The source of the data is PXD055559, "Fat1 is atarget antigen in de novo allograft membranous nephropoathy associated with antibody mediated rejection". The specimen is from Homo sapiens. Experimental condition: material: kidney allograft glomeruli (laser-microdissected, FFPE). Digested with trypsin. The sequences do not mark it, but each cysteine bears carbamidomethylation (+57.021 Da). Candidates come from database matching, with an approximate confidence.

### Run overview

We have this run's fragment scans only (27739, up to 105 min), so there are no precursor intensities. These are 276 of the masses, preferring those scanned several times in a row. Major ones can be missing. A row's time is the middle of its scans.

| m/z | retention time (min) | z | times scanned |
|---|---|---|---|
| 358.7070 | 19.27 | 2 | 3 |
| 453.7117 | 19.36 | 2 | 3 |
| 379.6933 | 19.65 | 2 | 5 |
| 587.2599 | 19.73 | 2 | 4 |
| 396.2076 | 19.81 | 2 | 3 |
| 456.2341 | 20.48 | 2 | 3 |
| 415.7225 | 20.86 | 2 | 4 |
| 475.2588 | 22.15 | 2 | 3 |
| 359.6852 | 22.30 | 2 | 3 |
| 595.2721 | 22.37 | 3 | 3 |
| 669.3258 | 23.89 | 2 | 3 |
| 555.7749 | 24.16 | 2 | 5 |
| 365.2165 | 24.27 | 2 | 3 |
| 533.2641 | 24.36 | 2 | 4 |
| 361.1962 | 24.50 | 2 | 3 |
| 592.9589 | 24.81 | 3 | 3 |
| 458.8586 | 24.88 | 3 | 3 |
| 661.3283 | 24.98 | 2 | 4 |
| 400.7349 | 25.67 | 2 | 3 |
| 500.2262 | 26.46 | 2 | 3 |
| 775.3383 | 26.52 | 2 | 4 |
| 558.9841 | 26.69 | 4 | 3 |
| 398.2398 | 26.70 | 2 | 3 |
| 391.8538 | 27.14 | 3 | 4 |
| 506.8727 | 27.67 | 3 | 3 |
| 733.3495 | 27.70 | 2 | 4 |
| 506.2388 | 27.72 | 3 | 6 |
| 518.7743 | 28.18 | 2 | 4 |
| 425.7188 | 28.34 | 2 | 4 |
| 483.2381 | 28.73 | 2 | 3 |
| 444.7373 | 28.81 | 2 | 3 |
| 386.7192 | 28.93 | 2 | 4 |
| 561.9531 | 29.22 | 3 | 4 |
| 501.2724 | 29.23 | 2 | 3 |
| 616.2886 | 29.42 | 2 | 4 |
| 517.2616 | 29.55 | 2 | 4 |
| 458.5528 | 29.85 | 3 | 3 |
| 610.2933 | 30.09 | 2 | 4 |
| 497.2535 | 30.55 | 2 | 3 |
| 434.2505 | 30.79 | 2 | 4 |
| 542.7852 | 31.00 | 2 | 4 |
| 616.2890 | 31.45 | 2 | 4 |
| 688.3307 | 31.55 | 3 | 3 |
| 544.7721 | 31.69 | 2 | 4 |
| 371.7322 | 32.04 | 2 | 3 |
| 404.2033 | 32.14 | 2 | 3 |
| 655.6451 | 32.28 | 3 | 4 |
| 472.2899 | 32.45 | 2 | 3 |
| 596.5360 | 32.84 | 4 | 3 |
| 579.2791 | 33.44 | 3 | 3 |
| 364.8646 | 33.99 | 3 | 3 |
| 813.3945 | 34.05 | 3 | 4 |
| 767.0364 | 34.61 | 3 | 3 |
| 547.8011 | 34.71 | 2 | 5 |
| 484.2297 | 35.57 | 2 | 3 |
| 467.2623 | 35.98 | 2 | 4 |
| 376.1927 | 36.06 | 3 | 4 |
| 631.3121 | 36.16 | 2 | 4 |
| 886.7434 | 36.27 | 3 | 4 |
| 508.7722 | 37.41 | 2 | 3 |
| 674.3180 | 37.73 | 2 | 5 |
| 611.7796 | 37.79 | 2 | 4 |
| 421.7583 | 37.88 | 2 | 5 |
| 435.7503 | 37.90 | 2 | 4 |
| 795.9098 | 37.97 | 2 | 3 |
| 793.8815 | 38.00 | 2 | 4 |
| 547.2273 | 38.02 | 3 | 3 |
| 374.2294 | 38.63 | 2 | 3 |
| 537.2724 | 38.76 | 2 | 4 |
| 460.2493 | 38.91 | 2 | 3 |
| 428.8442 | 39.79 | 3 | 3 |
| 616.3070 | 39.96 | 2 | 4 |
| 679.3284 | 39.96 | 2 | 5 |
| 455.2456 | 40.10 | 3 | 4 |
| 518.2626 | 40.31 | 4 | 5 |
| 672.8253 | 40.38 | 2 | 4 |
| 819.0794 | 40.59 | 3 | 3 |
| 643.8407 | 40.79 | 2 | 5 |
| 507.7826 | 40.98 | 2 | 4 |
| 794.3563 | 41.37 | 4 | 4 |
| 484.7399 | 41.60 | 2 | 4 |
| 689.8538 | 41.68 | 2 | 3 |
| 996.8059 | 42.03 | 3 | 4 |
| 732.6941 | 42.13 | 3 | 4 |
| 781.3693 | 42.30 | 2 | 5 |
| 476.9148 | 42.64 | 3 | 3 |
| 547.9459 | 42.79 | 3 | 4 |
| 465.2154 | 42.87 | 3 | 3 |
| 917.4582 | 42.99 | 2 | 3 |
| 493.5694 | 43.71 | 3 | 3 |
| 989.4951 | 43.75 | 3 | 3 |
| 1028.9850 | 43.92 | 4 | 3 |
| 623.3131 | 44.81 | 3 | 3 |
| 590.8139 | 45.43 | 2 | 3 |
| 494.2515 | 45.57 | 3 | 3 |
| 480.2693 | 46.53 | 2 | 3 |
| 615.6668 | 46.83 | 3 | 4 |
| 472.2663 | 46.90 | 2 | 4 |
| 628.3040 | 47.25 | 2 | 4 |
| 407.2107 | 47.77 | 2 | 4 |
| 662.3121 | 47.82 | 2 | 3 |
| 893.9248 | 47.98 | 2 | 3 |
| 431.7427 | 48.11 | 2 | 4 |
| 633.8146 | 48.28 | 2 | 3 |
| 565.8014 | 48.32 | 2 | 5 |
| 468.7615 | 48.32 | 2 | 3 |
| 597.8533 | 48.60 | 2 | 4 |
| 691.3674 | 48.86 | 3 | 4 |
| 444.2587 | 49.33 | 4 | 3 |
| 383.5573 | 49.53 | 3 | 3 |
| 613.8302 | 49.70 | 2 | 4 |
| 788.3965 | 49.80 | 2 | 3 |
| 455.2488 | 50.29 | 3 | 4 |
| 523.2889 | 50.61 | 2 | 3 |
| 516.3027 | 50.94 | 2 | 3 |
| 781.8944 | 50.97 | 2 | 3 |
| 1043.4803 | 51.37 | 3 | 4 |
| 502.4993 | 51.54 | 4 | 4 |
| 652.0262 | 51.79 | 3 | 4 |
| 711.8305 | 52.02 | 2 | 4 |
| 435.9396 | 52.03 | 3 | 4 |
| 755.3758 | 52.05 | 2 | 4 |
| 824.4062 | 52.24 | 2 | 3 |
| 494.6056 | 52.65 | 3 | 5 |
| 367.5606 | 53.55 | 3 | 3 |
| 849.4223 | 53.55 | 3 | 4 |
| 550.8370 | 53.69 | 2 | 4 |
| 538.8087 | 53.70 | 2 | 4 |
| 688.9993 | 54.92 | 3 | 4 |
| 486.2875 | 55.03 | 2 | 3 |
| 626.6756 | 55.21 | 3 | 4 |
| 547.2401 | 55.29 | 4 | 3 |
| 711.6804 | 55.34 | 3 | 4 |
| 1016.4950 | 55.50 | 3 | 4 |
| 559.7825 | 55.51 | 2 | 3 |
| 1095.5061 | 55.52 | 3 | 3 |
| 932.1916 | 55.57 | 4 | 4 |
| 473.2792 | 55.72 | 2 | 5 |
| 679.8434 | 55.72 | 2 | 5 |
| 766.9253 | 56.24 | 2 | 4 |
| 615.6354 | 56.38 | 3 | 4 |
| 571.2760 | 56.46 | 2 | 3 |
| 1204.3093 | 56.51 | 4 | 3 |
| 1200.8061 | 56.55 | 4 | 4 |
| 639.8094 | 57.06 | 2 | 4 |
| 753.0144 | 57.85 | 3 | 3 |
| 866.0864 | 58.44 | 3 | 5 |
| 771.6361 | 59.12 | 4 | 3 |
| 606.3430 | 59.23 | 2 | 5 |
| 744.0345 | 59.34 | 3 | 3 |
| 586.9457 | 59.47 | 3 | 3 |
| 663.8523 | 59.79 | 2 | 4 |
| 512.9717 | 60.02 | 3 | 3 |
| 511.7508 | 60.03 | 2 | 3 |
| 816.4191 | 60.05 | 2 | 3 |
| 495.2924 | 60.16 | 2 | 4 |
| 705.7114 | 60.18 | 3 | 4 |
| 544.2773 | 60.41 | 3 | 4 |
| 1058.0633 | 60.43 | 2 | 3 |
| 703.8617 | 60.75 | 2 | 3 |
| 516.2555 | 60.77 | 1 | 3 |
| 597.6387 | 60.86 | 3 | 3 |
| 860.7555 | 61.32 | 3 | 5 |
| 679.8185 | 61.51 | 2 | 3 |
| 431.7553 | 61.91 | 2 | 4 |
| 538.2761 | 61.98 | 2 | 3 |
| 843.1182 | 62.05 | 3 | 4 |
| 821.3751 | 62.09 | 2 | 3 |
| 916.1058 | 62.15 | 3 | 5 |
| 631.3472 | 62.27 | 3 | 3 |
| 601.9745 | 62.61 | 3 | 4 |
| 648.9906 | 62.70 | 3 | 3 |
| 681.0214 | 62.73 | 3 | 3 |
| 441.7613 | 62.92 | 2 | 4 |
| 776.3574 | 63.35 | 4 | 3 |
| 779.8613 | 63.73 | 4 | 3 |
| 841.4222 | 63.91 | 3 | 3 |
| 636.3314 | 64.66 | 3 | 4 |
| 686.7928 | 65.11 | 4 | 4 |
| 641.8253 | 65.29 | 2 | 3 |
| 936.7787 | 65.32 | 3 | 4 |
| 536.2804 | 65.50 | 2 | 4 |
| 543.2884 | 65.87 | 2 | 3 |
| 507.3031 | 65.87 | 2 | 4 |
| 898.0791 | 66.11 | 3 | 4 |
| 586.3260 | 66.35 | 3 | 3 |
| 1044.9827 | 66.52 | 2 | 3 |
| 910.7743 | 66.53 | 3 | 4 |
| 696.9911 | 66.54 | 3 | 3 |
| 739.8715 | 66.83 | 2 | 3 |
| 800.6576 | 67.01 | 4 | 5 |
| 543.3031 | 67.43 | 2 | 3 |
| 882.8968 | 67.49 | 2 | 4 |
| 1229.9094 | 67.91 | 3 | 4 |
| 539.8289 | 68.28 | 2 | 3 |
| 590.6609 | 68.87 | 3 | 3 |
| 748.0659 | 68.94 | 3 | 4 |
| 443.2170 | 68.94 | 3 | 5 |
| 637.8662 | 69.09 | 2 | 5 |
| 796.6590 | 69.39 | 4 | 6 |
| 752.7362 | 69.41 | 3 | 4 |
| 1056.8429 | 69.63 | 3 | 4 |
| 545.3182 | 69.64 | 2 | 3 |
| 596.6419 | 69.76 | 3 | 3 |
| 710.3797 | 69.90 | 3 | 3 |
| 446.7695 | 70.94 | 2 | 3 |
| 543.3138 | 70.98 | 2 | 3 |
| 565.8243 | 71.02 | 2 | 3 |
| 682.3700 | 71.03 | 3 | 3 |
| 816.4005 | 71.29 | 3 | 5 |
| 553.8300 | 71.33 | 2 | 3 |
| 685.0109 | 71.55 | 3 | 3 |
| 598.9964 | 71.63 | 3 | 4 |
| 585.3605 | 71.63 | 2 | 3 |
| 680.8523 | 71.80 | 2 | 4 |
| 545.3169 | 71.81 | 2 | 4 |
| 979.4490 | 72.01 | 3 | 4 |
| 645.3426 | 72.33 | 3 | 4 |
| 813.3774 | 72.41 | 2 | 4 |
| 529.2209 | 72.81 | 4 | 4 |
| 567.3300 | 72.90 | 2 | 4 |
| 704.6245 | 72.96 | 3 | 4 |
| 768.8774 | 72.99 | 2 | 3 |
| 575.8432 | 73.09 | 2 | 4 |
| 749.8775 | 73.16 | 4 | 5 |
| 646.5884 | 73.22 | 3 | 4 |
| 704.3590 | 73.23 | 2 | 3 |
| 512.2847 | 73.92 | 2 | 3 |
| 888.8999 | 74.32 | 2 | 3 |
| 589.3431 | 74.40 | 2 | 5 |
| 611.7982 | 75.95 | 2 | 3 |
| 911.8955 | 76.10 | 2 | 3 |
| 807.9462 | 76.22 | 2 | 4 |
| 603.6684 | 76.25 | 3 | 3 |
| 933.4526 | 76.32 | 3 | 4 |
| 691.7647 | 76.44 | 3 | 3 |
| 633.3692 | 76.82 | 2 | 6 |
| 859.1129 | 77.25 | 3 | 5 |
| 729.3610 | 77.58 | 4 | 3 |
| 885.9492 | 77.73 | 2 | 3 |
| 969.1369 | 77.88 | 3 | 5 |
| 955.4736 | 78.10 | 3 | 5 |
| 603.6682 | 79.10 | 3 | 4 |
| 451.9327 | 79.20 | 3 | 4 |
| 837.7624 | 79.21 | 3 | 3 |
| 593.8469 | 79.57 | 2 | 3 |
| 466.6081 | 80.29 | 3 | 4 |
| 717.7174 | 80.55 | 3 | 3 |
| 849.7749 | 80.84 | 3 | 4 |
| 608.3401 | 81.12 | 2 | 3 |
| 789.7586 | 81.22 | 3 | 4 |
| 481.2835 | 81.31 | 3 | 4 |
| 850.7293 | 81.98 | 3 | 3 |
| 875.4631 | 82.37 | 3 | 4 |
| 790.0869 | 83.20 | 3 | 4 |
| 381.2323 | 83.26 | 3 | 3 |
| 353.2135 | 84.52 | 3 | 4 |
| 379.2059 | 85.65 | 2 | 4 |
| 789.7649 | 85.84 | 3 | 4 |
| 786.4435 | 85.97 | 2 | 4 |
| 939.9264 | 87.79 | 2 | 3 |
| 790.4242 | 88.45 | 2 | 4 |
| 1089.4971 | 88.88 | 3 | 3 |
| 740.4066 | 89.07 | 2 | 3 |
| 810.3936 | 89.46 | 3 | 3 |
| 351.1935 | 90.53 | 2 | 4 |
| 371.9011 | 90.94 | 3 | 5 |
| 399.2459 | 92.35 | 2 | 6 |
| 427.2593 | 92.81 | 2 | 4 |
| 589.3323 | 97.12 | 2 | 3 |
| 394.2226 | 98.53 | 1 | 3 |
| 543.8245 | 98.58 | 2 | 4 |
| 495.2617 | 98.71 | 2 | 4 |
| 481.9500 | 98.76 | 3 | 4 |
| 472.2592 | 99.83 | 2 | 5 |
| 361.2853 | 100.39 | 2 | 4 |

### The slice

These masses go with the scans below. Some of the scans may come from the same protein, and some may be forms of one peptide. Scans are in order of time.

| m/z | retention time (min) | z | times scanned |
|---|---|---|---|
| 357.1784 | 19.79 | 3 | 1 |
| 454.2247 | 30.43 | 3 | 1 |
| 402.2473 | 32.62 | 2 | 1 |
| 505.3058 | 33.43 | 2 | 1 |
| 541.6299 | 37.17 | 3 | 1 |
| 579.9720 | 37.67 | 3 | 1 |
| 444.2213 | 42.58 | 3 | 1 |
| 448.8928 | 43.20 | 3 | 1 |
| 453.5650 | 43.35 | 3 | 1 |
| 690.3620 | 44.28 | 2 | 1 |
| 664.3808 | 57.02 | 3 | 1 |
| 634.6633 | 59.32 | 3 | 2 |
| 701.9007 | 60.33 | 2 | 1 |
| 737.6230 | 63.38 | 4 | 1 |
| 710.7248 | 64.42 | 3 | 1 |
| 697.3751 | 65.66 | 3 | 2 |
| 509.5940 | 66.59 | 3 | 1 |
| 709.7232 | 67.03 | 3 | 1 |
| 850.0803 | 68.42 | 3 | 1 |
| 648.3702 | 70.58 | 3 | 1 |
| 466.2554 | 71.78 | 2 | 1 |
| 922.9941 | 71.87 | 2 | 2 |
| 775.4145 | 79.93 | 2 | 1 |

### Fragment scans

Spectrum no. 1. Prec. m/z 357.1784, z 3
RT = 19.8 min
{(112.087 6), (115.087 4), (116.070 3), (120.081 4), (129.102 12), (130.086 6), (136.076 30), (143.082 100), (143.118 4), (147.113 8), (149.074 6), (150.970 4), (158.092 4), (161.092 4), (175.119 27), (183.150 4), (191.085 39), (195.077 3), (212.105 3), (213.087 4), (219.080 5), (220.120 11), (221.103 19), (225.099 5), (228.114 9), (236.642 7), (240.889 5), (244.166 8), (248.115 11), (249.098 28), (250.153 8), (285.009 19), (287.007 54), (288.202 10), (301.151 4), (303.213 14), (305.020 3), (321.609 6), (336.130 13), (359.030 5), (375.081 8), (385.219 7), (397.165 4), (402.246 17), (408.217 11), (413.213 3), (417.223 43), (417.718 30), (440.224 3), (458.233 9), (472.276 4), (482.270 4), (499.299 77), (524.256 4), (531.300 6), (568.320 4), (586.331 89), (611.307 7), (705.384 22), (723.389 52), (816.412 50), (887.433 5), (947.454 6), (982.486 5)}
Best match: SMQHSPNLR (99%)
Labelled peaks: {"y1": 175.119, "y2": 288.202, "y3": 402.246, "y4": 499.299, "y4²⁺": 250.153, "y5": 586.331, "y6": 723.389, "y8": 982.486, "b2": 219.080, "y1-NH3": 158.092, "y3-NH3": 385.219, "y4-NH3": 482.270, "y5-H2O": 568.320, "y6-H2O": 705.384, "y7-H2O²⁺": 417.223, "y7-NH3²⁺": 417.718, "a2": 191.085, "int. PN": 212.105, "int. HS": 225.099, "int. MQH": 397.165, "immonium R-NH3": 112.087}

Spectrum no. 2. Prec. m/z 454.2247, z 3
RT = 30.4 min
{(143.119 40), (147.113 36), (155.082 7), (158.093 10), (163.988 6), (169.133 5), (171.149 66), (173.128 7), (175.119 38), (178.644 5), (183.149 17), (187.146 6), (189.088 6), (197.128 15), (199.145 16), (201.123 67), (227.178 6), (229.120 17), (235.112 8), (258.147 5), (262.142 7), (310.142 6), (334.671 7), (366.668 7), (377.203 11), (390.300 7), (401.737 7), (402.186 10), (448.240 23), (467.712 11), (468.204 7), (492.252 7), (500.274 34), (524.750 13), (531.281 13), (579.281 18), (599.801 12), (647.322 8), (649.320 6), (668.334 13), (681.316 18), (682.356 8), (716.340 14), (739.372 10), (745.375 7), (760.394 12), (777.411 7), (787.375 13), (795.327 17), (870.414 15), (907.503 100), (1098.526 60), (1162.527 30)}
Best match: VVDLM[Oxidation]AHMASK[Methyl]E (70%) / VVDLM[Oxidation]AHMASKE[Methyl] (15%) / none of these (15%)
Labelled peaks, assuming the first: {"y3": 377.203, "y4": 448.240, "y5": 579.281, "y6": 716.340, "y7": 787.375, "y8²⁺": 467.712, "y10": 1162.527, "b2": 199.145, "y8-CH4SO": 870.414, "y10-CH4SO": 1098.526, "a2": 171.149}

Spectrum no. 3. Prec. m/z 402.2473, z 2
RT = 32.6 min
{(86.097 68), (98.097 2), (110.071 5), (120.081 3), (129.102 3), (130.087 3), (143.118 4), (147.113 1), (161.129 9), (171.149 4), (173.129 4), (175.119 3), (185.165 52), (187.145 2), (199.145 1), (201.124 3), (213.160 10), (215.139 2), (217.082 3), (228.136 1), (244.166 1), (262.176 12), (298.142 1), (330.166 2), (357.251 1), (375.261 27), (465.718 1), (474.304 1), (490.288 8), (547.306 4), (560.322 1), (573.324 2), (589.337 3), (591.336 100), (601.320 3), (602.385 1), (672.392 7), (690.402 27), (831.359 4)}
Best match: LVTLETK (45%) / IVTLETK (45%)
Labelled peaks, assuming the first: {"y1": 147.113, "y4": 490.288, "y5": 591.336, "y6": 690.402, "b2": 213.160, "y1-H2O": 129.102, "y1-NH3": 130.087, "y5-H2O": 573.324, "y6-H2O": 672.392, "a2": 185.165, "int. VT-CO": 173.129, "int. TL-CO": 187.145, "int. VT": 201.124, "int. TL": 215.139, "immonium L/I": 86.097}

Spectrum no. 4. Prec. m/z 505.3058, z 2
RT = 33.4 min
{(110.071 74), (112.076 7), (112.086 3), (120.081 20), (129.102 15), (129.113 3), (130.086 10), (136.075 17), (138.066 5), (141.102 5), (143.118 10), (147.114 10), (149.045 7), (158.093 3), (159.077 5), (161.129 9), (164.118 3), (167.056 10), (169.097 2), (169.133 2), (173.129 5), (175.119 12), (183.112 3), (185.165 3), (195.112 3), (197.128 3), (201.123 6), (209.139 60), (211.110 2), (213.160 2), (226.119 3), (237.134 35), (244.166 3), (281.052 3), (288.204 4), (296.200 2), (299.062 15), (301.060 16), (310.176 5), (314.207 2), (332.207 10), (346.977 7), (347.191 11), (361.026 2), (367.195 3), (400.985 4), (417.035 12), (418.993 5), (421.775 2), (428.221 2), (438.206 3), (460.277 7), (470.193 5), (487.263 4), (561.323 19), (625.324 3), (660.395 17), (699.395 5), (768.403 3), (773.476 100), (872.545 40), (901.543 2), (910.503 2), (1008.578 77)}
Best match: HVLVTLGE[Methyl]K (85%) / none of these (15%)
Labelled peaks: {"y1": 147.114, "y3": 347.191, "y4": 460.277, "y5": 561.323, "y6": 660.395, "y7": 773.476, "y8": 872.545, "b2": 237.134, "y1-H2O": 129.102, "y1-NH3": 130.086, "a2": 209.139, "int. VT-CO": 173.129, "int. VT-H2O": 183.112, "int. VL-CO": 185.165, "int. VT": 201.123, "int. VL": 213.160, "int. LVT": 314.207, "immonium H": 110.071}

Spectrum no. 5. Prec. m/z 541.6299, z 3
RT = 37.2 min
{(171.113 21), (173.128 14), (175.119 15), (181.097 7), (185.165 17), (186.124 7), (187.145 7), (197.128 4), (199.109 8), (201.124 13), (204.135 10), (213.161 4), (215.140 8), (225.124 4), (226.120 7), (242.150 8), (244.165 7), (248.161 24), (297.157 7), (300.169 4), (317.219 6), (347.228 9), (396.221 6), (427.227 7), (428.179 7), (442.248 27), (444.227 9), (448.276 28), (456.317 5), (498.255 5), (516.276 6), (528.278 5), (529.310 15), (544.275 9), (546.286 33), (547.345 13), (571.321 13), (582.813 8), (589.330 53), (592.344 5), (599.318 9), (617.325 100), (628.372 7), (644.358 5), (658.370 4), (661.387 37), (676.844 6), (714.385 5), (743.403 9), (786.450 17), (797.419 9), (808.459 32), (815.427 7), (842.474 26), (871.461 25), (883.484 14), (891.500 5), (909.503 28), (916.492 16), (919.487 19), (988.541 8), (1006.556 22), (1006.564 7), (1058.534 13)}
Best match: TK[Methyl]STGGAPTFNVTVTK (85%) / none of these (15%)
Labelled peaks: {"y2": 248.161, "y3": 347.228, "y4": 448.276, "y5": 547.345, "y6": 661.387, "y7": 808.459, "y8": 909.503, "y9": 1006.556, "b2": 244.165, "b6": 546.286, "b7": 617.325, "b8": 714.385, "b9": 815.427, "y6-NH3": 644.358, "y7-NH3²⁺": 396.221, "y8-H2O": 891.500, "y9-H2O": 988.541, "b6-H2O": 528.278, "b7-H2O": 599.318, "b9-H2O": 797.419, "b11-H2O": 1058.534, "a7": 589.330, "int. PT-CO": 171.113, "int. VT-CO": 173.128, "int. PT-H2O": 181.097, "int. PT": 199.109, "int. VT": 201.124, "int. GAP": 226.120}

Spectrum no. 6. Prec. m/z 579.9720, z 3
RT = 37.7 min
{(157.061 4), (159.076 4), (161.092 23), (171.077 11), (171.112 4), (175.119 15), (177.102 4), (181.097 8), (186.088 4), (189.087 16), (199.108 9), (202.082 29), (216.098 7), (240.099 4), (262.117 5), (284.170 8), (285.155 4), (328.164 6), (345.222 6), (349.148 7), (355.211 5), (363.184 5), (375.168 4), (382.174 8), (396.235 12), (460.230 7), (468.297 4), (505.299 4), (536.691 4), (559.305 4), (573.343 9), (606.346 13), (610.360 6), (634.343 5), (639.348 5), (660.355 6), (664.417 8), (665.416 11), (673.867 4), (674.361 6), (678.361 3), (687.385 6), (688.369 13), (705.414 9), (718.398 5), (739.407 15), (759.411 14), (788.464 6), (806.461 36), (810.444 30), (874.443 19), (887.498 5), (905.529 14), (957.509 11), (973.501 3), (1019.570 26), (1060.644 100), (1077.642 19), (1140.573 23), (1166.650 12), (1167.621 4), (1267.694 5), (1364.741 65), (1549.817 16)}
Best match: STGGAPTFNVTVTK[Methyl]TDK (85%) / none of these (15%)
Labelled peaks: {"y3": 363.184, "y4": 505.299, "y5": 606.346, "y6": 705.414, "y7": 806.461, "y8": 905.529, "y9": 1019.570, "y10": 1166.650, "y11": 1267.694, "y11²⁺": 634.343, "y12": 1364.741, "y13²⁺": 718.398, "y15": 1549.817, "b2": 189.087, "b14²⁺": 688.369, "y7-H2O": 788.464, "y12-H2O²⁺": 673.867, "y12-NH3²⁺": 674.361, "b2-H2O": 171.077, "a2": 161.092, "int. GGA": 186.088, "int. TGG": 216.098}

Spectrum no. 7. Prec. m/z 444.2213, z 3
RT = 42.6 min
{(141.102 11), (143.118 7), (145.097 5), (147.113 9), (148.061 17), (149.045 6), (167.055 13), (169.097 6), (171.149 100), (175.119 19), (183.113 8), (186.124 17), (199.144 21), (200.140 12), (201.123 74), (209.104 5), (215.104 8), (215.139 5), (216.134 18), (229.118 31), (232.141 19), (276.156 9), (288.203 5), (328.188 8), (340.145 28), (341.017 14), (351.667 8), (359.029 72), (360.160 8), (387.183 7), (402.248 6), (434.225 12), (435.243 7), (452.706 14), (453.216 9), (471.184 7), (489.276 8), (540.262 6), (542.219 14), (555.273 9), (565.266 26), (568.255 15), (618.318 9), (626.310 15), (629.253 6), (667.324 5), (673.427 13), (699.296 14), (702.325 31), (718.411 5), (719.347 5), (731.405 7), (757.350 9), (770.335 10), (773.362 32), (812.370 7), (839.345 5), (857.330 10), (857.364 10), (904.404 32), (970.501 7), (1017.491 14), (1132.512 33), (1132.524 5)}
Best match: VVDLMAHMASKE (99%)
Labelled peaks: {"y1": 148.061, "y2": 276.156, "y4": 434.225, "y5": 565.266, "y6": 702.325, "y6²⁺": 351.667, "y7": 773.362, "y7²⁺": 387.183, "y8": 904.404, "y8²⁺": 452.706, "y9": 1017.491, "y10": 1132.512, "b2": 199.144, "y4-NH3²⁺": 209.104, "a2": 171.149, "int. VDL": 328.188, "int. MAH": 340.145, "int. DLM": 360.160, "int. MAHM": 471.184}

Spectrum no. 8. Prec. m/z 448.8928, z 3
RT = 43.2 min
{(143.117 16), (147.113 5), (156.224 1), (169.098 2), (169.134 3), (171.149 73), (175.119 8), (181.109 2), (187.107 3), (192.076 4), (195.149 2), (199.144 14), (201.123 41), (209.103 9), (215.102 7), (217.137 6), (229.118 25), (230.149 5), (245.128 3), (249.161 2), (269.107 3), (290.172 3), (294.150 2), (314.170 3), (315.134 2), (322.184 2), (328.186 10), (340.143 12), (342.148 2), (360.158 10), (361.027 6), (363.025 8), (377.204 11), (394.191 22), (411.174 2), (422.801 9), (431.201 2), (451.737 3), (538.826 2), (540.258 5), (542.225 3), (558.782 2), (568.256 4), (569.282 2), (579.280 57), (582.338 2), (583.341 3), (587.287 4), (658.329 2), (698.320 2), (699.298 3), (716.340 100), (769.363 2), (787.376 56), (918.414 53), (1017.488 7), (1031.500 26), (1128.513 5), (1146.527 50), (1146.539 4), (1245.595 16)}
Relative to scan 7, this peptide measures about 14.01 Da heavier. Recurring here: that scan's b2. Shifted by that mass, divided by the ion's charge: that scan's y2 to 290.172, y5 to 579.280, y6 to 716.340, y7 to 787.376, y7²⁺ to 394.191.
Best match: VVDLMAHMASK[Methyl]E (70%) / VVDLMAHMASKE[Methyl] (15%)
Labelled peaks, assuming the first: {"y2": 290.172, "y3": 377.204, "y5": 579.280, "y6": 716.340, "y7": 787.376, "y7²⁺": 394.191, "y8": 918.414, "y9": 1031.500, "y10": 1146.527, "y11": 1245.595, "b2": 199.144, "b3": 314.170, "y7-H2O": 769.363, "y10-H2O": 1128.513, "a2": 171.149, "int. AH-CO": 181.109, "int. VD-CO": 187.107, "int. DL-CO": 201.123, "int. AH": 209.103, "int. VD": 215.102, "int. DL": 229.118, "int. SK[Methyl]": 230.149, "int. HM": 269.107, "int. VDL": 328.186, "int. MAH": 340.143, "int. DLM": 360.158}

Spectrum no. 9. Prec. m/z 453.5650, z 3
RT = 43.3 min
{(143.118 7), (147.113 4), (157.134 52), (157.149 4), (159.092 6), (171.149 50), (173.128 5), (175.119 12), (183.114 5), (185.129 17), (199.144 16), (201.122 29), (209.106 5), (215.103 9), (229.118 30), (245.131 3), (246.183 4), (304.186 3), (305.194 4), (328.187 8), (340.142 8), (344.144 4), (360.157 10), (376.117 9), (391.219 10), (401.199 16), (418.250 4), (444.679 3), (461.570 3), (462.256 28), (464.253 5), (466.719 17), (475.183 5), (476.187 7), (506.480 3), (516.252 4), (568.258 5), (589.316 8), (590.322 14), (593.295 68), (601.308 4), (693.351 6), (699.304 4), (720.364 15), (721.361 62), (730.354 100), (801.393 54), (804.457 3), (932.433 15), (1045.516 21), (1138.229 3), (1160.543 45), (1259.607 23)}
Against scan 7, this peptide measures about 28.03 Da heavier. The peaks in common include scan 7's b2. Shifted by that mass: scan 7's y2 to 304.186, y4 to 462.256, y5 to 593.295, y6 to 730.354, y7 to 801.393.
Best match: VVDLMAHMASK[Methyl]E[Methyl] (90%)
Labelled peaks: {"y2": 304.186, "y3": 391.219, "y4": 462.256, "y5": 593.295, "y6": 730.354, "y7": 801.393, "y7²⁺": 401.199, "y8": 932.433, "y8²⁺": 466.719, "y9": 1045.516, "y10": 1160.543, "y11": 1259.607, "b2": 199.144, "a2": 171.149, "int. DL-CO": 201.122, "int. VD": 215.103, "int. DL": 229.118, "int. LM": 245.131, "int. VDL": 328.187, "int. MAH": 340.142, "int. DLM": 360.157}

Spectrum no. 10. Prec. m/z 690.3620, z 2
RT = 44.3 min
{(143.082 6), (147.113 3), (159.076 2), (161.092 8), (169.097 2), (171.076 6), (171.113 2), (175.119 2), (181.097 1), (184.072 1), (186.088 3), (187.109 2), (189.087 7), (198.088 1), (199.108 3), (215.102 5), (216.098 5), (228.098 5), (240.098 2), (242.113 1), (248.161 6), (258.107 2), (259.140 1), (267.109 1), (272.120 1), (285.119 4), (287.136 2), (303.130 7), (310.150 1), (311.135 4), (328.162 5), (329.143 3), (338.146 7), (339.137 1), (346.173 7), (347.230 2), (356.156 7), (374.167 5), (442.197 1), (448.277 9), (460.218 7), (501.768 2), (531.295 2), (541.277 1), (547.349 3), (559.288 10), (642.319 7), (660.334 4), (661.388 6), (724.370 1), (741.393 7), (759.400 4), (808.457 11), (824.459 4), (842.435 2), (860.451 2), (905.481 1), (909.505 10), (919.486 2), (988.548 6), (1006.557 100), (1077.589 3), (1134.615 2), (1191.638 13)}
Compared with scan 5, the neutral mass is about 243.16 Da lighter. Shared peaks include scan 5's y2, y3, y4, y5, y6, y7, y8 and y9. Moved by the same mass: scan 5's b6 to 303.130 (b4 here), b7 to 374.167 (b5 here).
Best match: STGGAPTFNVTVTK (99%)
Labelled peaks: {"y1": 147.113, "y2": 248.161, "y3": 347.230, "y4": 448.277, "y5": 547.349, "y6": 661.388, "y7": 808.457, "y8": 909.505, "y9": 1006.557, "y10": 1077.589, "y11": 1134.615, "y12": 1191.638, "b2": 189.087, "b4": 303.130, "b5": 374.167, "y9-H2O": 988.548, "b2-H2O": 171.076, "b3-H2O": 228.098, "b4-H2O": 285.119, "b5-H2O": 356.156, "a2": 161.092, "a5": 346.173, "int. TG": 159.076, "int. AP": 169.097, "int. PT-CO": 171.113, "int. PT-H2O": 181.097, "int. GGA": 186.088, "int. TGG-H2O": 198.088, "int. PT": 199.108, "int. TGG": 216.098, "int. TGGA": 287.136, "int. PTFN": 460.218, "int. PTFNV": 559.288, "int. PTFNVT": 660.334}

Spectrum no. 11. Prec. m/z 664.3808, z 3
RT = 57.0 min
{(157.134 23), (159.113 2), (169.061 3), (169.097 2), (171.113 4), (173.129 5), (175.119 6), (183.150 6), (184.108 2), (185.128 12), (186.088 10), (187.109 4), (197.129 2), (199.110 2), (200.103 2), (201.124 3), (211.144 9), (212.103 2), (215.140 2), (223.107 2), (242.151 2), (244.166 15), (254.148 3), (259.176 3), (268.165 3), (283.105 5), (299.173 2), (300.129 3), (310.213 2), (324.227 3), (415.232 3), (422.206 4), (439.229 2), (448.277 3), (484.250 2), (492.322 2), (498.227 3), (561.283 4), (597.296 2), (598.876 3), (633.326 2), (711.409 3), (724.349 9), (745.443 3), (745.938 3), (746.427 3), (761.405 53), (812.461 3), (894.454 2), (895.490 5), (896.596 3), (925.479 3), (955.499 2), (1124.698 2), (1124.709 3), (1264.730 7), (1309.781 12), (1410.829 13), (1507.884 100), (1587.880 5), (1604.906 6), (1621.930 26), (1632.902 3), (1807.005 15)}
Best match: ALGQNPTNAEVLK[Dimethyl]VLGNPK (85%) / none of these (15%)
Labelled peaks: {"y2": 244.166, "y4": 415.232, "y8": 896.596, "y10": 1124.709, "y12": 1309.781, "y13": 1410.829, "y14": 1507.884, "y15": 1621.930, "y17": 1807.005, "b2": 185.128, "b3": 242.151, "b5": 484.250, "y14-H2O²⁺": 745.443, "y14-NH3²⁺": 745.938, "y15-NH3": 1604.906, "y17-NH3²⁺": 895.490, "a2": 157.134, "int. LG": 171.113, "int. NP-CO": 184.108, "int. GQ": 186.088, "int. PT": 199.110, "int. NP": 212.103, "int. LGQ": 299.173, "int. GQN": 300.129}

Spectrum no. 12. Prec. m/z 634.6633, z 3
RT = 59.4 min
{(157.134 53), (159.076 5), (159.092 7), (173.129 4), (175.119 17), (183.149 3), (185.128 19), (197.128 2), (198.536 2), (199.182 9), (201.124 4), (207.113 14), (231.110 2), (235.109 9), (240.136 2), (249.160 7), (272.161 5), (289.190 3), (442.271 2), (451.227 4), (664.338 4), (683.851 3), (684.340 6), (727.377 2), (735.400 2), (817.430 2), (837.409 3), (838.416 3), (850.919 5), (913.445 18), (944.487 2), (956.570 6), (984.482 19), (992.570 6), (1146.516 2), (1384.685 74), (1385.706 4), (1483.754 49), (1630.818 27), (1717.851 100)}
Best match: AISFVGSNK[Methyl]AGEYIFER (85%) / none of these (15%)
Labelled peaks: {"y1": 175.119, "y3": 451.227, "y5": 727.377, "y7": 913.445, "y8": 984.482, "y11²⁺": 664.338, "y12": 1384.685, "y13": 1483.754, "y14": 1630.818, "y15": 1717.851, "b2": 185.128, "b3": 272.161, "y6-H2O": 838.416, "y12-NH3²⁺": 684.340, "y15-NH3²⁺": 850.919, "a2": 157.134, "int. IS-CO": 173.129, "int. IS": 201.124, "int. SF-CO": 207.113, "int. SF": 235.109}

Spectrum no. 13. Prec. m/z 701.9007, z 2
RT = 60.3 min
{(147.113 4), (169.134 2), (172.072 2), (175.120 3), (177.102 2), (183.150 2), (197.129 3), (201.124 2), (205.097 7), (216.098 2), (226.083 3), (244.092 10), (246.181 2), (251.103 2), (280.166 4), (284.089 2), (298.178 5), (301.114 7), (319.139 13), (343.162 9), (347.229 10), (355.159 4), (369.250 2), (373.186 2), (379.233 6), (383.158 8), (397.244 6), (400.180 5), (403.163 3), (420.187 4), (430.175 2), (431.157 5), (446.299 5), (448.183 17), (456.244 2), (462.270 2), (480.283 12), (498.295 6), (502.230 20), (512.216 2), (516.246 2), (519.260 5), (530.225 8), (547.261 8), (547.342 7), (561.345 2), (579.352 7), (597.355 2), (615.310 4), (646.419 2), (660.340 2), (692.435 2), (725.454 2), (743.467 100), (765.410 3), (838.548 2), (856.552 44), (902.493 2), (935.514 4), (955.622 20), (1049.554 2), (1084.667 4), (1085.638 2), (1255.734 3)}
Best match: FGNEVIPVTVTVK (99%)
Labelled peaks: {"y1": 147.113, "y2": 246.181, "y3": 347.229, "y4": 446.299, "y5": 547.342, "y6": 646.419, "y7": 743.467, "y8": 856.552, "y9": 955.622, "y10": 1084.667, "y12": 1255.734, "b2": 205.097, "b3": 319.139, "b4": 448.183, "b5": 547.261, "b6": 660.340, "y7-H2O": 725.454, "y8-H2O": 838.548, "b4-H2O": 430.175, "b4-NH3": 431.157, "b5-NH3": 530.225, "a2": 177.102, "a4": 420.187, "a5": 519.260, "int. PV-CO": 169.134, "int. GN": 172.072, "int. PV": 197.129, "int. VT": 201.124, "int. NE-CO": 216.098, "int. NE-H2O": 226.083, "int. NE": 244.092, "int. PVT-H2O": 280.166, "int. PVT": 298.178, "int. GNE": 301.114, "int. NEV": 343.162, "int. PVTV": 397.244, "int. NEVI": 456.244, "int. PVTVT": 498.295}

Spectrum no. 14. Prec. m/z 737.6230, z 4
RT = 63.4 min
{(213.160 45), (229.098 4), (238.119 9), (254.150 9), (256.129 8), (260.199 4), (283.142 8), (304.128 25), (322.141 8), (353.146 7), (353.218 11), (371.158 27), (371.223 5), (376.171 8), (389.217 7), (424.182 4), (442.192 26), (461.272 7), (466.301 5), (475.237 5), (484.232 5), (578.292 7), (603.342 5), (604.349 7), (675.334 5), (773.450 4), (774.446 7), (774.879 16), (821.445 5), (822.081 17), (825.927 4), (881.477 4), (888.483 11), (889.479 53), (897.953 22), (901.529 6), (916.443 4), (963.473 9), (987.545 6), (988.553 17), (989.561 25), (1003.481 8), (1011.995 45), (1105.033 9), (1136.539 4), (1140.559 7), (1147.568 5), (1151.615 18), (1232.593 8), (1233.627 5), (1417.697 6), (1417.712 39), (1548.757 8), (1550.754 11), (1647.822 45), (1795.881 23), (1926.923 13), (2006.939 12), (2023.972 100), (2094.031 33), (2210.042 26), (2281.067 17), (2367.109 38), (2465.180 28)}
Best match: VIISAPSADAPMFVMGVNHEK[Methyl]YDNSLK (75%) / VIISAPSADAPMFVMGVNHEKYD[Methyl]NSLK (10%) / none of these (15%)
Labelled peaks, assuming the first: {"y2": 260.199, "y4": 461.272, "y7": 881.477, "y9": 1147.568, "y12": 1417.712, "y13": 1548.757, "y13²⁺": 774.879, "y14": 1647.822, "y15²⁺": 897.953, "y16²⁺": 963.473, "y17²⁺": 1011.995, "y18": 2094.031, "y19²⁺": 1105.033, "y20²⁺": 1140.559, "y21": 2367.109, "y22²⁺": 1232.593, "b2": 213.160, "y17-NH3²⁺": 1003.481, "b5-H2O": 466.301, "int. SAP-H2O": 238.119, "int. SAP": 256.129, "int. PSAD": 371.158, "int. PMF": 376.171, "int. PSADA": 442.192, "int. PMFV": 475.237}

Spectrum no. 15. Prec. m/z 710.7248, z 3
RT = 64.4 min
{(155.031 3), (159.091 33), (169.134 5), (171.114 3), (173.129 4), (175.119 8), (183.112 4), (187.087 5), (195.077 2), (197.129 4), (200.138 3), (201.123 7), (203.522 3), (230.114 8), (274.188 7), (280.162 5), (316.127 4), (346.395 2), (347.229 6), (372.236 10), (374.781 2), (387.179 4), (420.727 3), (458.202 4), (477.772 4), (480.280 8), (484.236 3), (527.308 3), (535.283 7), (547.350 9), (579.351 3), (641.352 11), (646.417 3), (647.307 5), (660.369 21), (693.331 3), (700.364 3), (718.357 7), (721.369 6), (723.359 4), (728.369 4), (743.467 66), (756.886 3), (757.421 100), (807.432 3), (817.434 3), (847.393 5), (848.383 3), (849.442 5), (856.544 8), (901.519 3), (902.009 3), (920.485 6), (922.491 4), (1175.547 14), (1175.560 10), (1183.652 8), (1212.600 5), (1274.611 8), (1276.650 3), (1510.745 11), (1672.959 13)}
Best match: AAWEAGK[Methyl]FGNEVIPVTVTVK (35%) / none of these (65%)
Labelled peaks: {"y3": 347.229, "y5": 547.350, "y6": 646.417, "y7": 743.467, "y7²⁺": 372.236, "y8": 856.544, "y16": 1672.959, "y17²⁺": 901.519, "b4": 458.202, "b7": 728.369, "b11": 1175.547, "b12": 1274.611, "immonium W": 159.091}

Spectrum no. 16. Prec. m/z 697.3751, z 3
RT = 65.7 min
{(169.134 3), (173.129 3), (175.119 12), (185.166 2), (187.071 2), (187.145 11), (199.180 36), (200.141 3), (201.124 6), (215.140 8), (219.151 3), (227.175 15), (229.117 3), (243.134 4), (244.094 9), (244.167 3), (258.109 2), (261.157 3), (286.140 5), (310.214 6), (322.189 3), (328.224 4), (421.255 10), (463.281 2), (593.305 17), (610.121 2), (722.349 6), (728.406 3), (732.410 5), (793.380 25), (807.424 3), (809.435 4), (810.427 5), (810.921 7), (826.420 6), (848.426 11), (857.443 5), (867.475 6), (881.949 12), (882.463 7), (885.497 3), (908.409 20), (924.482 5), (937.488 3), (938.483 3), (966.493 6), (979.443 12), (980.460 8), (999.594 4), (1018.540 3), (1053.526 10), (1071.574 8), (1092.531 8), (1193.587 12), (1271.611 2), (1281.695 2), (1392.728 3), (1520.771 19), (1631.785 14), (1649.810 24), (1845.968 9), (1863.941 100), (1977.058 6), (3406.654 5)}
Best match: LITLEQGK[Methyl]TLADAEGDVFR (85%) / none of these (15%)
Labelled peaks: {"y1": 175.119, "y2": 322.189, "y3": 421.255, "y5": 593.305, "y6": 722.349, "y7": 793.380, "y8": 908.409, "y9": 979.443, "y10": 1092.531, "y11": 1193.587, "y13": 1392.728, "y14": 1520.771, "y15": 1649.810, "y16²⁺": 881.949, "y17": 1863.941, "y18": 1977.058, "b2": 227.175, "b3": 328.224, "y15-H2O": 1631.785, "b3-H2O": 310.214, "b16-H2O²⁺": 826.420, "a2": 199.180, "int. AD": 187.071, "int. IT-CO": 187.145, "int. GK[Methyl]": 200.141, "int. IT": 215.140, "int. LE": 243.134, "int. K[Methyl]T": 244.167, "int. EQ": 258.109}

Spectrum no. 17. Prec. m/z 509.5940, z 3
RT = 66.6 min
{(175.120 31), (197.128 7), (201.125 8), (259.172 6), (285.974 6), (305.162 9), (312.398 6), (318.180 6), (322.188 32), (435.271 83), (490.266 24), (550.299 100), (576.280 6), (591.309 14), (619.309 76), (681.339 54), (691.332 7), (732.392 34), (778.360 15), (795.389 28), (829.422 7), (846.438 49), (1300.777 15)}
Best match: AK[Methyl]FEELNMDLFR (80%) / AKFE[Methyl]ELNMDLFR (10%) / none of these (10%)
Labelled peaks, assuming the first: {"y1": 175.120, "y2": 322.188, "y3": 435.271, "y4": 550.299, "y5": 681.339, "y6": 795.389, "b4": 490.266, "b5": 619.309, "b6": 732.392, "b7": 846.438, "y2-NH3": 305.162, "y6-NH3": 778.360, "b2-NH3": 197.128}

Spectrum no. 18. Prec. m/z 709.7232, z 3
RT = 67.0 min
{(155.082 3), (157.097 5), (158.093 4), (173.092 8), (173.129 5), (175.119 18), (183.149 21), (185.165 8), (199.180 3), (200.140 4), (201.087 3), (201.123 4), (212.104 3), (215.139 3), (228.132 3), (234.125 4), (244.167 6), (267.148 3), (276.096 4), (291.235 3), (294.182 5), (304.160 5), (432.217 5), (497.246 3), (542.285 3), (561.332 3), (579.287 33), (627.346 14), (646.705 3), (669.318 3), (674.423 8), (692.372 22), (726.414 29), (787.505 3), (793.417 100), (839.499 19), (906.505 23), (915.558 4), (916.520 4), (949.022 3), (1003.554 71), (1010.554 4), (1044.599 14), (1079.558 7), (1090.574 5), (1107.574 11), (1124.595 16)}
Best match: AENGK[Methyl]LVINGNPITIFQER (85%) / none of these (15%)
Labelled peaks: {"y1": 175.119, "y2": 304.160, "y3": 432.217, "y4": 579.287, "y5": 692.372, "y6": 793.417, "y7": 906.505, "y8": 1003.554, "b2": 201.087, "b6": 627.346, "b7": 726.414, "b8": 839.499, "b10": 1010.554, "b11": 1124.595, "y1-NH3": 158.093, "b11-NH3": 1107.574, "a2": 173.092, "int. GK[Methyl]": 200.140, "int. NP": 212.104, "int. IT": 215.139, "int. IN": 228.132}

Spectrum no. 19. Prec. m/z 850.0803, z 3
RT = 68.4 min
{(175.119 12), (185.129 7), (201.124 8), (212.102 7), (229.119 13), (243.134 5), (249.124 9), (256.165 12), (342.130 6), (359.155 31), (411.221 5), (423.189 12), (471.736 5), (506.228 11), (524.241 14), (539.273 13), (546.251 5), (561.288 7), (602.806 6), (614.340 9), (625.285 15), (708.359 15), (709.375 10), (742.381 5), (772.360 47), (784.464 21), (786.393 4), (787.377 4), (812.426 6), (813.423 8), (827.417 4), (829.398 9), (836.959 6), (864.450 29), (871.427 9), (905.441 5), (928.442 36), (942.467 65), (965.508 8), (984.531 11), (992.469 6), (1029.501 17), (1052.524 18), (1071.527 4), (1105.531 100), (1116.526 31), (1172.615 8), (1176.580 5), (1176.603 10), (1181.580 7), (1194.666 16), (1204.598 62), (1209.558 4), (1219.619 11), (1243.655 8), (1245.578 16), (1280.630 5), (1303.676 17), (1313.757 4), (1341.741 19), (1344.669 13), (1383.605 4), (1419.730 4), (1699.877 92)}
Best match: IK[Methyl]WGDAGAEYVVESTGVFTTM[Oxidation]EK (70%) / IKWGD[Methyl]AGAEYVVESTGVFTTM[Oxidation]EK (10%) / none of these (20%)
Labelled peaks, assuming the first: {"y3": 423.189, "y3²⁺": 212.102, "y4": 524.241, "y5": 625.285, "y6": 772.360, "y7": 871.427, "y8": 928.442, "y9": 1029.501, "y10": 1116.526, "y11": 1245.578, "b5": 614.340, "b7": 742.381, "b8": 813.423, "b9": 942.467, "b9²⁺": 471.736, "b10": 1105.531, "b11": 1204.598, "b11²⁺": 602.806, "b12": 1303.676, "y4-H2O": 506.228, "y5-CH4SO": 561.288, "y8-CH4SO": 864.450, "y10-CH4SO": 1052.524, "y22-NH3²⁺": 1209.558, "b13-NH3²⁺": 708.359, "a11": 1176.603, "int. VE-CO": 201.124, "int. VE": 229.119, "int. FT": 249.124}

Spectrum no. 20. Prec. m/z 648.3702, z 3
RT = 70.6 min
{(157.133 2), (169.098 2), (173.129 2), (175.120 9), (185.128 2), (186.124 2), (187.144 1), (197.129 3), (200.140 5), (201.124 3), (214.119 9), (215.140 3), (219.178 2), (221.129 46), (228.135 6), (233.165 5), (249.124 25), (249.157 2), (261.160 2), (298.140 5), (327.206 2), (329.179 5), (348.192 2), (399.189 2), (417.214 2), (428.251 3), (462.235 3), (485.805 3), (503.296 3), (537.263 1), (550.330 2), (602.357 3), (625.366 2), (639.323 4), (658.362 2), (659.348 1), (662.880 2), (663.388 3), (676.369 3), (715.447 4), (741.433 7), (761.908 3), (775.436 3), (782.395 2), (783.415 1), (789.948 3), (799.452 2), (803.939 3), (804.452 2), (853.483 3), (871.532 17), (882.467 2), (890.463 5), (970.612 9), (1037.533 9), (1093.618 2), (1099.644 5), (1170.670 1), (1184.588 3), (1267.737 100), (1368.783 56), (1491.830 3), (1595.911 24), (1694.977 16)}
Best match: no reliable match

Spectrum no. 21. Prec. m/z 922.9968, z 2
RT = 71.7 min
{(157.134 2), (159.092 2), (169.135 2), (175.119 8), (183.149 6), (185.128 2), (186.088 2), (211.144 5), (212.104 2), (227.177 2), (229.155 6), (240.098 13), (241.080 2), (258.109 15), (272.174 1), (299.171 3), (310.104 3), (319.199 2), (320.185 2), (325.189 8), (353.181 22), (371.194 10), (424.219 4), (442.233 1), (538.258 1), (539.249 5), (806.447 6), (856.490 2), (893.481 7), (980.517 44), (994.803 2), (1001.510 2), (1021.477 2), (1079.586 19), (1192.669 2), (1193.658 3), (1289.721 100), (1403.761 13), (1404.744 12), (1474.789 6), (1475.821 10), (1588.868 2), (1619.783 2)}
Best match: EQLANPIVSSGNSLFLR (99%)
Labelled peaks: {"y1": 175.119, "y7": 806.447, "y8": 893.481, "y9": 980.517, "y10": 1079.586, "y11": 1192.669, "y12": 1289.721, "y13": 1403.761, "y14": 1474.789, "b2": 258.109, "b3": 371.194, "b4": 442.233, "b2-H2O": 240.098, "b2-NH3": 241.080, "b3-H2O": 353.181, "b4-H2O": 424.219, "b5-H2O": 538.258, "b5-NH3": 539.249, "int. LA-CO": 157.134, "int. PI-CO": 183.149, "int. LA": 185.128, "int. AN": 186.088, "int. PI": 211.144, "int. NP": 212.104, "int. LAN": 299.171, "int. NPI": 325.189}

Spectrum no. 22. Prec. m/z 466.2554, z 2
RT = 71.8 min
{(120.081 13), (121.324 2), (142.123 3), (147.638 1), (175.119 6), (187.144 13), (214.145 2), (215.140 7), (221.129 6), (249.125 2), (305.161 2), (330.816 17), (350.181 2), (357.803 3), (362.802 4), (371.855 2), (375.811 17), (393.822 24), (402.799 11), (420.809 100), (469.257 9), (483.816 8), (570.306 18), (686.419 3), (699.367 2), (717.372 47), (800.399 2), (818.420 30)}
Best match: ITFTFFR (99%)
Labelled peaks: {"y1": 175.119, "y3": 469.257, "y4": 570.306, "y5": 717.372, "y6": 818.420, "b2": 215.140, "y2-NH3": 305.161, "y5-H2O": 699.367, "y5-H2O²⁺": 350.181, "a2": 187.144, "int. TF-CO": 221.129, "int. TF": 249.125, "immonium F": 120.081}

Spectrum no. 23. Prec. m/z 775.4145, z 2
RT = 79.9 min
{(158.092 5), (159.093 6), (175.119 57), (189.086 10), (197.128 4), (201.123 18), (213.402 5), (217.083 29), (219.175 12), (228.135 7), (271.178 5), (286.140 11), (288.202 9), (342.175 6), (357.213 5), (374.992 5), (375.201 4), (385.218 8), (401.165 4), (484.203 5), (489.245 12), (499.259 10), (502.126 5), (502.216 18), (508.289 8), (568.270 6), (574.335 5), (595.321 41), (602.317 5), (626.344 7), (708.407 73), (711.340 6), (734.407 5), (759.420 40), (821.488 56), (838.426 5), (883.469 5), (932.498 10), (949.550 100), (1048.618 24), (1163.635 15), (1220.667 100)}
Best match: TDIGDVQILSSFVR (99%)
Labelled peaks: {"y1": 175.119, "y4": 508.289, "y5": 595.321, "y6": 708.407, "y7": 821.488, "y8": 949.550, "y9": 1048.618, "y10": 1163.635, "y11": 1220.667, "b2": 217.083, "b5": 502.216, "y1-NH3": 158.092, "b5-H2O": 484.203, "a2": 189.086, "int. LS": 201.123, "int. VQ": 228.135, "int. DIG": 286.140, "int. DIGD": 401.165}

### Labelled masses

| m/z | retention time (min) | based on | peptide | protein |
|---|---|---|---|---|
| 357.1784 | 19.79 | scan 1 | SMQHSPNLR | NEBL (or a close relative) |
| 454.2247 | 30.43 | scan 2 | VVDLM[Oxidation]AHMASK[Methyl]E (site uncertain) | GAPDH |
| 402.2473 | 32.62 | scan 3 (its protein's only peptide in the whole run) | LVTLETK (I or L uncertain) | FRMD4B (or a close relative) (rests on one peptide) |
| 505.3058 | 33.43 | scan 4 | HVLVTLGE[Methyl]K | MYL6 |
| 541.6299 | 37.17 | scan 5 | TK[Methyl]STGGAPTFNVTVTK | PFN1 |
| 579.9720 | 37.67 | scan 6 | STGGAPTFNVTVTK[Methyl]TDK | PFN1 |
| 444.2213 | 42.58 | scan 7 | VVDLMAHMASKE | GAPDH |
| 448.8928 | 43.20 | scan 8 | VVDLMAHMASK[Methyl]E (site uncertain) | GAPDH |
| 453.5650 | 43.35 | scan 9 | VVDLMAHMASK[Methyl]E[Methyl] | GAPDH |
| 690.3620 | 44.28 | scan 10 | STGGAPTFNVTVTK | PFN1 |
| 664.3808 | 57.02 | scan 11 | ALGQNPTNAEVLK[Dimethyl]VLGNPK | MYL6 (or a close relative) |
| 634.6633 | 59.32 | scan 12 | AISFVGSNK[Methyl]AGEYIFER | ALDH6A1 |
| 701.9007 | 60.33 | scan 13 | FGNEVIPVTVTVK | ACAT1 |
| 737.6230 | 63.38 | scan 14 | VIISAPSADAPMFVMGVNHEK[Methyl]YDNSLK (site uncertain) | GAPDH |
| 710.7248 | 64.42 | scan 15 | AAWEAGK[Methyl]FGNEVIPVTVTVK (only a guess) | ACAT1, if the peptide is right |
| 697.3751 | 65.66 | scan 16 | LITLEQGK[Methyl]TLADAEGDVFR | ALDH6A1 |
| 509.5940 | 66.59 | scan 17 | AK[Methyl]FEELNMDLFR (site uncertain) | HSPA5 |
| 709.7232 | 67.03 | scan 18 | AENGK[Methyl]LVINGNPITIFQER | GAPDH |
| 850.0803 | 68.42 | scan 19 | IK[Methyl]WGDAGAEYVVESTGVFTTM[Oxidation]EK (site uncertain) | GAPDH |
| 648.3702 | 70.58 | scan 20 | unknown | - |
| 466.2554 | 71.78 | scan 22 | ITFTFFR | CUBN |
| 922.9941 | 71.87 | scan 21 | EQLANPIVSSGNSLFLR | CUBN |
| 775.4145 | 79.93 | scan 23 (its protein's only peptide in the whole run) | TDIGDVQILSSFVR | PIPOX (rests on one peptide) |

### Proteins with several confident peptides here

- Scans 2, 7, 8, 9, 14, 18 and 19: 4 peptides of Glyceraldehyde-3-phosphate dehydrogenase (GAPDH, P04406). These scans cover residues 62-80, 85-107, 119-145 and 324-335 of its 335 residues.
- Scans 4 and 11: 2 peptides of Myosin light polypeptide 6 (MYL6, P60660). These scans cover residues 38-56 and 111-119 of its 151 residues. 1 of the peptides could also come from a close relative.
- Scans 5, 6 and 10: 3 peptides of Profilin-1 (PFN1, P07737). These scans cover residues 90-108 of its 140 residues.
- Scans 12 and 16: 2 peptides of Methylmalonate-semialdehyde/malonate-semialdehyde dehydrogenase [acylating], mitochondrial (ALDH6A1, Q02252). These scans cover residues 122-140 and 256-272 of its 535 residues.
- Scans 21 and 22: 2 peptides of Cubilin (CUBN, O60494). These scans cover residues 514-520 and 1584-1600 of its 3623 residues.